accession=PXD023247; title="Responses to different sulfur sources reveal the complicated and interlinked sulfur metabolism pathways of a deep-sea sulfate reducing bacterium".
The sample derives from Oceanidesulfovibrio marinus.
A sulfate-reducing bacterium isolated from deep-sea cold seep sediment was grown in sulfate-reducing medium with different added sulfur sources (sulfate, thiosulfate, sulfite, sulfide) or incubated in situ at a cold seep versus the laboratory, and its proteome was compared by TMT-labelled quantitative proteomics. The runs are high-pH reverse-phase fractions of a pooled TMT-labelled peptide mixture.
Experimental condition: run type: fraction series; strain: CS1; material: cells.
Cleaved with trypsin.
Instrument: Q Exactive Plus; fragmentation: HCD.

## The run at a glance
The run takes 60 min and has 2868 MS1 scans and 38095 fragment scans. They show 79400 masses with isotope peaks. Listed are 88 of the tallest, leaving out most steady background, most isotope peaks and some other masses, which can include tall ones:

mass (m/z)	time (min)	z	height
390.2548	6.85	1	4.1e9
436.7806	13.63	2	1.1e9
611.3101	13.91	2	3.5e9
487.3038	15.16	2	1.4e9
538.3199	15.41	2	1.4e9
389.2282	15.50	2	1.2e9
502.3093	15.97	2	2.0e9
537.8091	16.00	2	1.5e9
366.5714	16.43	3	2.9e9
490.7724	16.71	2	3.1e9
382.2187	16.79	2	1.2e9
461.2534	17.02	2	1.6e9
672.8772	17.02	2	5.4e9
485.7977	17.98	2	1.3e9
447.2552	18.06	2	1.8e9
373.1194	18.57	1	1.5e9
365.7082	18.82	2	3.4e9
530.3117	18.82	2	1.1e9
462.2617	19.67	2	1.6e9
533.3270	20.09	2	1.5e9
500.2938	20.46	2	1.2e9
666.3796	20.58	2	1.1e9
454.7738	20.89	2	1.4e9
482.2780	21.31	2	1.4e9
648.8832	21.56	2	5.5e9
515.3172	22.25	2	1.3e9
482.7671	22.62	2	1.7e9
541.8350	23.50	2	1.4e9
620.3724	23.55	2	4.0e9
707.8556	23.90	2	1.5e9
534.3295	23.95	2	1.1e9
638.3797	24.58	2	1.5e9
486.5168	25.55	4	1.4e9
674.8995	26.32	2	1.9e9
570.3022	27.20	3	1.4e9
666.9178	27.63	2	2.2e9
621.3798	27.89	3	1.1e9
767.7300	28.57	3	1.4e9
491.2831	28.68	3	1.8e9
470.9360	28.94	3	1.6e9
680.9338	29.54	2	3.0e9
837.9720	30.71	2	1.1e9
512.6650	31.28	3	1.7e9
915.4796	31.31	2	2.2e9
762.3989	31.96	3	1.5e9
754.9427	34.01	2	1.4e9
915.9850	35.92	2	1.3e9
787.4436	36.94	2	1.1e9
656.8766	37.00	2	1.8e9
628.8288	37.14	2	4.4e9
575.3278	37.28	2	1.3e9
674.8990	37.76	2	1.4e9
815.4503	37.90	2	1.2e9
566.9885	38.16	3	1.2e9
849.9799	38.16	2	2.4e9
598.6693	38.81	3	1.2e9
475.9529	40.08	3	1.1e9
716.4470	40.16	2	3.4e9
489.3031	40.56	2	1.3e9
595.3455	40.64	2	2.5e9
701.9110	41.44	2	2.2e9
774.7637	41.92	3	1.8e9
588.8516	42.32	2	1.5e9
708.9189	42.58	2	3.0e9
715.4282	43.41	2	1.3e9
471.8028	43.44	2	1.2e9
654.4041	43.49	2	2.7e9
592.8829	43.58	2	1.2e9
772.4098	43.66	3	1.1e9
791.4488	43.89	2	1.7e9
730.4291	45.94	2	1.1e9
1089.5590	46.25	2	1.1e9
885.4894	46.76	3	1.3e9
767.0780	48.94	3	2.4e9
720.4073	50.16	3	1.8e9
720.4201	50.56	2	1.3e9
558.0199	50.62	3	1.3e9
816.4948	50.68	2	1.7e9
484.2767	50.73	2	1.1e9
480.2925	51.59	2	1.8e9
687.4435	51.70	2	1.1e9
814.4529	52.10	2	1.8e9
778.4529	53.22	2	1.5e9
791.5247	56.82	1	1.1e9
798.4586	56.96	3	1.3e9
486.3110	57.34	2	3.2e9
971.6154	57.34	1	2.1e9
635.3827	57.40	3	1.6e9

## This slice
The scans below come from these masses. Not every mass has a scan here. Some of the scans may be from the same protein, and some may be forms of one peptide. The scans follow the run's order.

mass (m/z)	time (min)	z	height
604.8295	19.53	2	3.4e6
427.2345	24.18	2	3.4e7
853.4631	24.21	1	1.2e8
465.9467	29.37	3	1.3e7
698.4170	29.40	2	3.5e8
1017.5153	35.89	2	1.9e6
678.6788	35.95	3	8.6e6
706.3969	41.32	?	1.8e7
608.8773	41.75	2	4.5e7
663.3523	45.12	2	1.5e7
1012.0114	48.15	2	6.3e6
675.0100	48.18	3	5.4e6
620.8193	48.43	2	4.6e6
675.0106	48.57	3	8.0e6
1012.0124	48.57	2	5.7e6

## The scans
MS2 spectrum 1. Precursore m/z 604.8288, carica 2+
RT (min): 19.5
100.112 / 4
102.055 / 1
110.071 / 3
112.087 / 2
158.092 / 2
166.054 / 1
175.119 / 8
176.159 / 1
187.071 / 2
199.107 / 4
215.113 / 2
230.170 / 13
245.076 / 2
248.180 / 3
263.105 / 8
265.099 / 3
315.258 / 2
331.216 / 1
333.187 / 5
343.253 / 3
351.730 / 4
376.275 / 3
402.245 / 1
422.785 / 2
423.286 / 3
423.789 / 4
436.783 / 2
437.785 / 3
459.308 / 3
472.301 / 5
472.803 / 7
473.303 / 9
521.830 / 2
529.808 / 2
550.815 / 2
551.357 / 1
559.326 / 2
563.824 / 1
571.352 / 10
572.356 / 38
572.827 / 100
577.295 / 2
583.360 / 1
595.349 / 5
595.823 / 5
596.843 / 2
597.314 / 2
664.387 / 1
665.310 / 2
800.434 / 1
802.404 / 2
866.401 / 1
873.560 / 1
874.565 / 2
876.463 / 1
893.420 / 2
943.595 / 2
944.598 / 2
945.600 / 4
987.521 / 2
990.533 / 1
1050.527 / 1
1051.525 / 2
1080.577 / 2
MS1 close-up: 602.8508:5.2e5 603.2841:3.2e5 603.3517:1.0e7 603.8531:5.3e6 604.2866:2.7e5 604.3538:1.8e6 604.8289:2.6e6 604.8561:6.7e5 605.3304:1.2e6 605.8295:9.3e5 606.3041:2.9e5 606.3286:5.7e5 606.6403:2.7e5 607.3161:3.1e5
Peptide call: [TMT6plex]-ISEM[Oxidation]TGIGR 0.90
Fragment ions: 572.83 = p-64^2, 230.17 = intact tag, 175.12 = y1, 595.82 = p-18^2, 343.25 = b1, 158.09 = y1-17, 315.26 = a1, 802.40 = y8-64, 215.11 = y2-17, 559.33 = b3, 112.09 = Imm-R-17, 800.43 = b6-64, 866.40 = y8, 102.06 = Imm-E, 402.25 = y4

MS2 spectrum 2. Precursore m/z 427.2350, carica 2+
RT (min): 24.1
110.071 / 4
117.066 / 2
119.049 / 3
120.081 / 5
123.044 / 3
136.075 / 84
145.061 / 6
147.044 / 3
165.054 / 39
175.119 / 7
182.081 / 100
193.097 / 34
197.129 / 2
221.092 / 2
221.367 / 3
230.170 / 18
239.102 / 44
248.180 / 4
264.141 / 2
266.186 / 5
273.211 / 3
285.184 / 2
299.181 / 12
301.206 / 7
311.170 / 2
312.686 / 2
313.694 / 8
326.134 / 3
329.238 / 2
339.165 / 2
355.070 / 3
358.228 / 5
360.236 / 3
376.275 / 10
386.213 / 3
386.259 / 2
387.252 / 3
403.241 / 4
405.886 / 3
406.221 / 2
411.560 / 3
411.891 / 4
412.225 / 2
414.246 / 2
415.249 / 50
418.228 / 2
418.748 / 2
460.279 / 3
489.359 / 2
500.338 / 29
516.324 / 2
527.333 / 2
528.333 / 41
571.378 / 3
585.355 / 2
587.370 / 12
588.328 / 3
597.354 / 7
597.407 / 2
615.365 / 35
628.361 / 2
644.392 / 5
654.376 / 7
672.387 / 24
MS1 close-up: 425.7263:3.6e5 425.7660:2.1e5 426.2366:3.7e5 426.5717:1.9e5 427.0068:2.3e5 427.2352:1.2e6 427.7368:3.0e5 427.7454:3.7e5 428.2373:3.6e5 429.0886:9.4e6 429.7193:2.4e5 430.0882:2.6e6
Peptide call: [TMT6plex]-AGGLSGY 0.99
Fragment ions: 182.08 = y1, 136.08 = Imm-Y, 415.25 = b3, 239.10 = y2, 528.33 = b4, 615.37 = b5, 500.34 = a4, 672.39 = b6, 230.17 = intact tag, 587.37 = a5, 654.38 = b6-18, 301.21 = b1, 597.35 = b5-18, 145.06 = SG internal, 644.39 = a6, 358.23 = b2, 387.25 = a3, 326.13 = y3, 273.21 = a1, 221.09 = y2-18, 117.07 = SG-28 internal, 418.23 = p-18^2

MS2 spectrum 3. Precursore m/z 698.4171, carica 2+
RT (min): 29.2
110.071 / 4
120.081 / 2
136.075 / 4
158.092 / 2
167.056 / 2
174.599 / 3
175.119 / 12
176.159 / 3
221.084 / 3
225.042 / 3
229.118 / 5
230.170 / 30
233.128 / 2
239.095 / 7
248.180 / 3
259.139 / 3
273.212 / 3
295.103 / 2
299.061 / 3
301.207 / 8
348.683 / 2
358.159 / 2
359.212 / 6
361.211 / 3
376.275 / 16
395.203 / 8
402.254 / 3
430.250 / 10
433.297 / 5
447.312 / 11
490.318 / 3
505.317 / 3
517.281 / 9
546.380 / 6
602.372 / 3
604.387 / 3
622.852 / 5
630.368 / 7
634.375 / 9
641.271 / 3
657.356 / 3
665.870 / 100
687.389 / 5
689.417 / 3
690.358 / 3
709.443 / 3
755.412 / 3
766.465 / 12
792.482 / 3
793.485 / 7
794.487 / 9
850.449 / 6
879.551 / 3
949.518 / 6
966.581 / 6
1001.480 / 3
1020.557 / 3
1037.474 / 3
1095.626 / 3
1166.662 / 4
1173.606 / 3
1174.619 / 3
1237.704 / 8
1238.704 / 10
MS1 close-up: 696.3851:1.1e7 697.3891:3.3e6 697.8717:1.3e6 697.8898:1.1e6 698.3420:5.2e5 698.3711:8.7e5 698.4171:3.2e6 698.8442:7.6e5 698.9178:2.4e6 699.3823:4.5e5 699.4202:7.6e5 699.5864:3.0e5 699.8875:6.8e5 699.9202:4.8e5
Peptide call: [TMT6plex]-AESIGYVAK[TMT6plex] 0.99
Fragment ions: 230.17 = intact tag, 376.28 = y1, 766.47 = y5, 447.31 = y2, 430.25 = b2, 517.28 = b3, 301.21 = b1, 630.37 = b4, 850.45 = b6, 949.52 = b7, 966.58 = y7, 546.38 = y3, 687.39 = b5, 136.08 = Imm-Y, 1020.56 = b8, 689.42 = p-18^2, 602.37 = a4, 879.55 = y6, 1095.63 = y8, 273.21 = a1, 402.25 = a2, 709.44 = y4

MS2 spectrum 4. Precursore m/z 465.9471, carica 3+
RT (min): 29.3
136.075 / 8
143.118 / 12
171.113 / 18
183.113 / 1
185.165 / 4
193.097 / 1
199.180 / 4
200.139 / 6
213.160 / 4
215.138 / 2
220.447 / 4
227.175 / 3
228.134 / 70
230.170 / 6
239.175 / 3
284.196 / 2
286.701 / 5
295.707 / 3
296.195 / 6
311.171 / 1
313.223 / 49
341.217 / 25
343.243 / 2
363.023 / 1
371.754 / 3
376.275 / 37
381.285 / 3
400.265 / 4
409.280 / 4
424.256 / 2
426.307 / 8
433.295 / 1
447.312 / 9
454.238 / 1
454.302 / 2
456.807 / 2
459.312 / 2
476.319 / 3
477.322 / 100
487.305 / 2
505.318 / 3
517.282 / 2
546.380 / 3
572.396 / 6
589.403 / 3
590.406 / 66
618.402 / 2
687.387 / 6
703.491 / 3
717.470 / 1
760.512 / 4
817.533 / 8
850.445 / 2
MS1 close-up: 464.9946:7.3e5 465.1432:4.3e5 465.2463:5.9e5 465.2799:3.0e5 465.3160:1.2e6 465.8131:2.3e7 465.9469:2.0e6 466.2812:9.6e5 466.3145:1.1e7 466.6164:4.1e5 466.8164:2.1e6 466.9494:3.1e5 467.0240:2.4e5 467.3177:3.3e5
The same neutral mass as scan 3, at another charge and at about the same time. Shared peaks include scan 3's b3, b5, b6, y1, y2 and y3.
Peptide call: [TMT6plex]-AESIGYVAK[TMT6plex] 0.90
Fragment ions: 376.28 = y1, 447.31 = y2, 136.08 = Imm-Y, 230.17 = intact tag, 687.39 = b5, 546.38 = y3, 850.45 = b6, 517.28 = b3

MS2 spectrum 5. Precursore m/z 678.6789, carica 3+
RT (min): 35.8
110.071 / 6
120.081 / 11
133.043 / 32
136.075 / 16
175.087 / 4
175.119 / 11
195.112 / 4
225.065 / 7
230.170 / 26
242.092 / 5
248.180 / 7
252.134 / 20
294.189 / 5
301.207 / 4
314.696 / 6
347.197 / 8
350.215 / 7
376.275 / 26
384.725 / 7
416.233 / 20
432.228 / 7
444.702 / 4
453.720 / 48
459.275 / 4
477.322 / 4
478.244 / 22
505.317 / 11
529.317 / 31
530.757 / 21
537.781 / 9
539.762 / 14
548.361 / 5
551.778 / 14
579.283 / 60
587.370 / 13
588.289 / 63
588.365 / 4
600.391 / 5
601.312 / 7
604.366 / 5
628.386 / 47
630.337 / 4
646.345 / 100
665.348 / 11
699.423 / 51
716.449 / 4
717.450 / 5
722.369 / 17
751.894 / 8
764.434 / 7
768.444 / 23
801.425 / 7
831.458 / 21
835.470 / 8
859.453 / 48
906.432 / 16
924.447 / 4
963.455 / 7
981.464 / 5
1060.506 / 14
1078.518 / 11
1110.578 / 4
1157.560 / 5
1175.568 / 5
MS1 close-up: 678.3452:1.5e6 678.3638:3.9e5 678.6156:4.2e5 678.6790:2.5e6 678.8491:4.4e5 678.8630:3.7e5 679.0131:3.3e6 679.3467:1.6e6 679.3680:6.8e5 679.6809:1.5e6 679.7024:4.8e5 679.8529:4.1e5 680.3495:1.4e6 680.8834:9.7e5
Peptide call: [TMT6plex]-ADLVAC[Carbamidomethyl]PPGW[Oxidation]GC[Carbamidomethyl]EK[TMT6plex] 0.90
Fragment ions: 588.29 = y8^2, 579.28 = y8-18^2, 699.42 = b5, 453.72 = y5-18^2, 859.45 = b6, 628.39 = b4, 133.04 = Imm-C(cam), 529.32 = b3, 376.28 = y1, 230.17 = intact tag, 530.76 = y7-18^2, 831.46 = a6, 252.13 = PPG internal, 416.23 = b2, 722.37 = y4, 906.43 = y5-18, 539.76 = y7^2, 1060.51 = y7-18, 1078.52 = y7, 505.32 = y2, 665.35 = y3, 963.46 = y6-18, 981.46 = y6, 1175.57 = y8, 600.39 = a4, 1157.56 = y8-18, 195.11 = PP internal, 1110.58 = b9, 301.21 = b1, 924.45 = y5

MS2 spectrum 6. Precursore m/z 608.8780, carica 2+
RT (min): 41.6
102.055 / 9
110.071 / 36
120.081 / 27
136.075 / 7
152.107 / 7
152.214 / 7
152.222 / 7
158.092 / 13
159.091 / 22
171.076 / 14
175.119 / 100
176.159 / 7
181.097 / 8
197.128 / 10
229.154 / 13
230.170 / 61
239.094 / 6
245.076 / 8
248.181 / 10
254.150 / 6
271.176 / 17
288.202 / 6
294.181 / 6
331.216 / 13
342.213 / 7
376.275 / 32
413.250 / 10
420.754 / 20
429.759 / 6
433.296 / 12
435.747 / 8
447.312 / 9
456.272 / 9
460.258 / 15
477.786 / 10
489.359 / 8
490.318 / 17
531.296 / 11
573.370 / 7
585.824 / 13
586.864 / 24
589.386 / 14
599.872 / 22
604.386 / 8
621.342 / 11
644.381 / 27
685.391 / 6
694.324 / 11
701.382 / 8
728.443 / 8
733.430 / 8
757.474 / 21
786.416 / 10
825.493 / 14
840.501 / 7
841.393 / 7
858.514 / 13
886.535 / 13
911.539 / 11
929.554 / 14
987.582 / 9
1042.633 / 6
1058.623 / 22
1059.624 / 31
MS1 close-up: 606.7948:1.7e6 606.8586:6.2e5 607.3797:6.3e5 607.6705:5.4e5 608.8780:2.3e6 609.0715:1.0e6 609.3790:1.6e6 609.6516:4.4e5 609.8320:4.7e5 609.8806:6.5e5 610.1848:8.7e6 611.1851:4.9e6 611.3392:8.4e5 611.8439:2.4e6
Peptide call: [TMT6plex]-TEALLTALR 0.99
Fragment ions: 175.12 = y1, 230.17 = intact tag, 644.38 = b4, 599.87 = p-18^2, 271.18 = y2-17, 460.26 = b2, 929.55 = b7, 158.09 = y1-17, 331.22 = b1, 858.51 = b6, 886.54 = y8, 911.54 = b7-18, 531.30 = b3, 102.06 = Imm-E, 840.50 = b6-18, 342.21 = y3-17, 573.37 = y5, 288.20 = y2, 1042.63 = b8

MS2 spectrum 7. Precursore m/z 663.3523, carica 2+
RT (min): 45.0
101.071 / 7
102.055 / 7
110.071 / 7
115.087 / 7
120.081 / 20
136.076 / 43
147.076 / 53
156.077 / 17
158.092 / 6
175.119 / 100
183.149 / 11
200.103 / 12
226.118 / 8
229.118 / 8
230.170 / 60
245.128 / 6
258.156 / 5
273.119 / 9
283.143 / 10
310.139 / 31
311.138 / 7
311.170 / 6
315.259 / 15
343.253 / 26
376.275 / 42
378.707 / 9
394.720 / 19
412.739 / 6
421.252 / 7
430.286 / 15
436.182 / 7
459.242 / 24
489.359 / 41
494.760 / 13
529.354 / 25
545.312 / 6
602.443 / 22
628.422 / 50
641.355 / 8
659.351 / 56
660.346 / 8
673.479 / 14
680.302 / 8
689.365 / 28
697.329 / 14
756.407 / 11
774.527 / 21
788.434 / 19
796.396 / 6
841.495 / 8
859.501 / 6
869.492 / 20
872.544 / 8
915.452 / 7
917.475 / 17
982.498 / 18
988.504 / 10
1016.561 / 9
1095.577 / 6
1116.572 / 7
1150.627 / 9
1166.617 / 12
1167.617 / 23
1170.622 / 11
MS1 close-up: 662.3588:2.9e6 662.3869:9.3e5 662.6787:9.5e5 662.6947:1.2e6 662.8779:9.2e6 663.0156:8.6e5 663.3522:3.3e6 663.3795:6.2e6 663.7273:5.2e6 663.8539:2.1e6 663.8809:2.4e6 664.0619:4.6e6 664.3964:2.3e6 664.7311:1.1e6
Peptide call: [TMT6plex]-DLSNPIFYQ 0.95
Fragment ions: 230.17 = intact tag, 659.35 = b4, 147.08 = y1, 136.08 = Imm-Y, 310.14 = y2, 120.08 = Imm-F, 869.49 = b6, 430.29 = a2, 756.41 = b5, 1016.56 = b7, 841.50 = a6, 101.07 = Imm-Q, 545.31 = b3

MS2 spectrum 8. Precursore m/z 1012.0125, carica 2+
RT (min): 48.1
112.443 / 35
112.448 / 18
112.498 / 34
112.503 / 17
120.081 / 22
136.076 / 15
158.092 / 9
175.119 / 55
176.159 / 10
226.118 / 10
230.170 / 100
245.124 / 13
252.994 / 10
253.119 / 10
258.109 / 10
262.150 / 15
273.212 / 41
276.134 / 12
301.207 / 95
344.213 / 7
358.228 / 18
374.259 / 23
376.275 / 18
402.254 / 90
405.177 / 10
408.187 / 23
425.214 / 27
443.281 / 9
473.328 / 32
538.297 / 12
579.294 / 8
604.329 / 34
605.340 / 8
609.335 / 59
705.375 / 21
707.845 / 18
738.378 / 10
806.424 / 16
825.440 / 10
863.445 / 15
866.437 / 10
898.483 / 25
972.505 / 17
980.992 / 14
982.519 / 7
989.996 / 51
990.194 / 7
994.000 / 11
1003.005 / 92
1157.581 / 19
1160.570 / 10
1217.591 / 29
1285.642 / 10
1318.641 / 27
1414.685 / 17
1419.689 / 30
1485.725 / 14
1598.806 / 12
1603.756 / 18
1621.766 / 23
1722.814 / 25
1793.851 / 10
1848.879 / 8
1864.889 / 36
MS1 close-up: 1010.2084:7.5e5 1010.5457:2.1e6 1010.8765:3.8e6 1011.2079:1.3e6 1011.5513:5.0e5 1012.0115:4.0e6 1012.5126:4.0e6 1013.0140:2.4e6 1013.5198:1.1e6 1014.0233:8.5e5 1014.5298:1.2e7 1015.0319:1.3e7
Peptide call: [TMT6plex]-ATW[Oxidation]TTGFFQEAIYSR 0.90
Fragment ions: 230.17 = intact tag, 301.21 = b1, 1003.01 = p-18^2, 402.25 = b2, 609.34 = y5, 175.12 = y1, 273.21 = a1, 604.33 = b3, 1419.69 = y12, 1217.59 = y10, 1318.64 = y11, 425.21 = y3, 1722.81 = y14, 374.26 = a2, 1621.77 = y13, 408.19 = y3-17, 120.08 = Imm-F, 705.38 = b4, 1157.58 = b8, 1603.76 = y13-18, 1414.69 = b10, 806.42 = b5, 262.15 = y2, 136.08 = Imm-Y, 863.45 = b6, 1485.73 = b11, 245.12 = y2-17, 538.30 = y4, 276.13 = FQ internal, 1598.81 = b12, 1285.64 = b9, 866.44 = y7, 738.38 = y6, 258.11 = QE internal, 1160.57 = y9, 405.18 = TW[Oxidation]T internal, 158.09 = y1-17

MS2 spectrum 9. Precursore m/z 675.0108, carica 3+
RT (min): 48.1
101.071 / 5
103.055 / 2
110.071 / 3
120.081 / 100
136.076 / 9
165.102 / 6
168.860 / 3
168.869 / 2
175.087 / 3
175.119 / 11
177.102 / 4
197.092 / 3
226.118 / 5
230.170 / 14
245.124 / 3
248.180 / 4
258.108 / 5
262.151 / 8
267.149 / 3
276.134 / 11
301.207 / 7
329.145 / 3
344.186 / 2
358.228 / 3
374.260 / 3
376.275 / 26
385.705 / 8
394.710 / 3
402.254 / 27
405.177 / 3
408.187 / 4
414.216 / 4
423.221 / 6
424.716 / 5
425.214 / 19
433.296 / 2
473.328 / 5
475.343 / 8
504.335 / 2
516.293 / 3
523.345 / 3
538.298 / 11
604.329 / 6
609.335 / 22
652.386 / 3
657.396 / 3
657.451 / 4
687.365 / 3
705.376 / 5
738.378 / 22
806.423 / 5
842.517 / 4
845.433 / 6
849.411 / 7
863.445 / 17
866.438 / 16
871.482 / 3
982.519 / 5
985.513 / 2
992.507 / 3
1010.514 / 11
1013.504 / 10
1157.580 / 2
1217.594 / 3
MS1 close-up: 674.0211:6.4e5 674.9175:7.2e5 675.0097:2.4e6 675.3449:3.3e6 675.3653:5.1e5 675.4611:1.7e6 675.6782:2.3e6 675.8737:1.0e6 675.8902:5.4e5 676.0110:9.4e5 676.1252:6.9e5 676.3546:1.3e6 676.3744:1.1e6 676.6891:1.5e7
The same neutral mass as scan 8, at another charge and at about the same time. Shared peaks include that scan's y1, y2, y3, y4, y5, y6, y7 and y10.
Peptide call: [TMT6plex]-ATW[Oxidation]TTGFFQEAIYSR 0.90
Fragment ions: 120.08 = Imm-F, 402.25 = b2, 738.38 = y6, 609.34 = y5, 425.21 = y3, 863.45 = b6, 866.44 = y7, 230.17 = intact tag, 1010.51 = b7, 276.13 = FQ internal, 538.30 = y4, 175.12 = y1, 1013.50 = y8, 136.08 = Imm-Y, 262.15 = y2, 849.41 = y7-17, 301.21 = b1, 604.33 = b3, 845.43 = b6-18, 424.72 = y7-18^2, 806.42 = b5, 258.11 = QE internal, 982.52 = a7, 705.38 = b4, 101.07 = Imm-Q, 408.19 = y3-17, 687.37 = b4-18, 992.51 = b7-18, 374.26 = a2, 1217.59 = y10, 245.12 = y2-17, 329.15 = QEA internal, 405.18 = TW[Oxidation]T internal, 1157.58 = b8

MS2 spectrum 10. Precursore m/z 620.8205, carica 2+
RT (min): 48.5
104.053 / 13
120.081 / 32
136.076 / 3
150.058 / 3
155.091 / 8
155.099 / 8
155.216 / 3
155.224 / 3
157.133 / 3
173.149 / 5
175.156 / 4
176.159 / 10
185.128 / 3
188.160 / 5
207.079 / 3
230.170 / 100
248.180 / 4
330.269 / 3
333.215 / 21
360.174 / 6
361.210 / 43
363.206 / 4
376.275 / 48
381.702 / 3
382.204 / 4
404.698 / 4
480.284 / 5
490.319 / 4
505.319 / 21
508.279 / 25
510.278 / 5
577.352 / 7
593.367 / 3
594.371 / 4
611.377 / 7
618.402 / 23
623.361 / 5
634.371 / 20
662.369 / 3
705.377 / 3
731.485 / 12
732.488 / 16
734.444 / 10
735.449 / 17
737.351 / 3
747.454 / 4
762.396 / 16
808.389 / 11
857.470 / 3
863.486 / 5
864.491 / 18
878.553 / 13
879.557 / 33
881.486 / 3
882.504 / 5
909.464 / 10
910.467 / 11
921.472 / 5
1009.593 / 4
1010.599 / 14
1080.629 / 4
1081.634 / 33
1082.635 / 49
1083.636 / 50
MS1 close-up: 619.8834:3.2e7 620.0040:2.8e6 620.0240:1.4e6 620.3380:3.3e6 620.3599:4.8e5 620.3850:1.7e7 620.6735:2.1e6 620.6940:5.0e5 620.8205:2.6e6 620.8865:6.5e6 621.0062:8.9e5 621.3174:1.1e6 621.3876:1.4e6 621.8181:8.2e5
Peptide call: [TMT6plex]-MM[Oxidation]TQALLGM 0.90
Fragment ions: 230.17 = intact tag, 361.21 = b1, 333.22 = a1, 104.05 = Imm-M, 808.39 = b5, 921.47 = b6, 737.35 = b4, 150.06 = y1, 857.47 = b6-64, 207.08 = y2

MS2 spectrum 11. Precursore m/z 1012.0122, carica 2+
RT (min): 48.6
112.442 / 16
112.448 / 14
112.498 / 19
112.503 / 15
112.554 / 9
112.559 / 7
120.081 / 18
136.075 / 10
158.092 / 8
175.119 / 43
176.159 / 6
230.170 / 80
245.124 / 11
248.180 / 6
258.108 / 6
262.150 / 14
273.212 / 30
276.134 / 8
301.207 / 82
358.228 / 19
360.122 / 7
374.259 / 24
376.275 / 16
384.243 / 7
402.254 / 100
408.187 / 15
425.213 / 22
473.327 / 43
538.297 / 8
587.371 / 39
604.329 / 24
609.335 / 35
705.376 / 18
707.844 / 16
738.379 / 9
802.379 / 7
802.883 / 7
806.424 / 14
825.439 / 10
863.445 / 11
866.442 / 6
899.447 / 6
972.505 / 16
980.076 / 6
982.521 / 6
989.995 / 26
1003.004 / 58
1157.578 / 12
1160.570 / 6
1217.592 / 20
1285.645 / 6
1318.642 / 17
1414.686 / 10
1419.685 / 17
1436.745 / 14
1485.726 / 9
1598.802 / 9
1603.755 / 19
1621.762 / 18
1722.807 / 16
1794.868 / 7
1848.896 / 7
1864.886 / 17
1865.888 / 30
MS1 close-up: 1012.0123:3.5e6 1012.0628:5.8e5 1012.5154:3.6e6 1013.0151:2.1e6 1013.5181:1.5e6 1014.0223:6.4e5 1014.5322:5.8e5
Same precursor as scan 8. Shared peaks include scan 8's y6, y7, y9, y10, y11, y12, y13 and y14.
Peptide call: [TMT6plex]-ATW[Oxidation]TTGFFQEAIYSR 0.90
Fragment ions: 402.25 = b2, 301.21 = b1, 230.17 = intact tag, 1003.00 = p-18^2, 175.12 = y1, 609.34 = y5, 273.21 = a1, 604.33 = b3, 374.26 = a2, 425.21 = y3, 1217.59 = y10, 1603.76 = y13-18, 1621.76 = y13, 120.08 = Imm-F, 705.38 = b4, 1318.64 = y11, 1419.69 = y12, 1722.81 = y14, 408.19 = y3-17, 806.42 = b5, 262.15 = y2, 1157.58 = b8, 863.45 = b6, 245.12 = y2-17, 1414.69 = b10, 136.08 = Imm-Y, 738.38 = y6, 1598.80 = b12, 1485.73 = b11, 276.13 = FQ internal, 538.30 = y4, 158.09 = y1-17, 802.88 = y13-18^2 isotope, 1848.90 = b14, 384.24 = b2-18, 802.38 = y13-18^2, 1160.57 = y9, 258.11 = QE internal, 1285.65 = b9, 866.44 = y7

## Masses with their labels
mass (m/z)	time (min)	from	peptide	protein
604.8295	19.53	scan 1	[TMT6plex]-ISEM[Oxidation]TGIGR	Monovalent cation/H+ antiporter subunit D family protein (A0A6P1ZK62)
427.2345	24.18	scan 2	[TMT6plex]-AGGLSGY	proX
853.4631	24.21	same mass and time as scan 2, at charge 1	[TMT6plex]-AGGLSGY	proX
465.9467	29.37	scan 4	[TMT6plex]-AESIGYVAK[TMT6plex]	proX
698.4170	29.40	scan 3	[TMT6plex]-AESIGYVAK[TMT6plex]	proX
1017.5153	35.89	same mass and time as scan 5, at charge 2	[TMT6plex]-ADLVAC[Carbamidomethyl]PPGW[Oxidation]GC[Carbamidomethyl]EK[TMT6plex]	proX
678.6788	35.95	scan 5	[TMT6plex]-ADLVAC[Carbamidomethyl]PPGW[Oxidation]GC[Carbamidomethyl]EK[TMT6plex]	proX
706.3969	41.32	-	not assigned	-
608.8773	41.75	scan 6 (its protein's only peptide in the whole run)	[TMT6plex]-TEALLTALR	Uncharacterized protein (A0A6P1ZGT9) (rests on one peptide)
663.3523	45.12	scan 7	[TMT6plex]-DLSNPIFYQ	proX
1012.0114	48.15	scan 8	[TMT6plex]-ATW[Oxidation]TTGFFQEAIYSR	proX
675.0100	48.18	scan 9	[TMT6plex]-ATW[Oxidation]TTGFFQEAIYSR	proX
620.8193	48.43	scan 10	[TMT6plex]-MM[Oxidation]TQALLGM	Monovalent cation/H+ antiporter subunit D family protein (A0A6P1ZK62)
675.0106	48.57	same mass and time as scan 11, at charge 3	[TMT6plex]-ATW[Oxidation]TTGFFQEAIYSR	proX
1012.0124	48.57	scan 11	[TMT6plex]-ATW[Oxidation]TTGFFQEAIYSR	proX

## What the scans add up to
- Scans 1 and 10: 2 peptides of Monovalent cation/H+ antiporter subunit D family protein (DQK91_07870, A0A6P1ZK62). These scans cover residues 367-375 and 488-496 of its 496 residues.
- Scans 2, 3, 4, 5, 7, 8, 9 and 11: 5 peptides of Glycine betaine/L-proline ABC transporter substrate-binding protein ProX (proX, A0A6P1ZF96). These scans cover residues 39-53, 67-75, 105-120 and 155-168 of its 343 residues.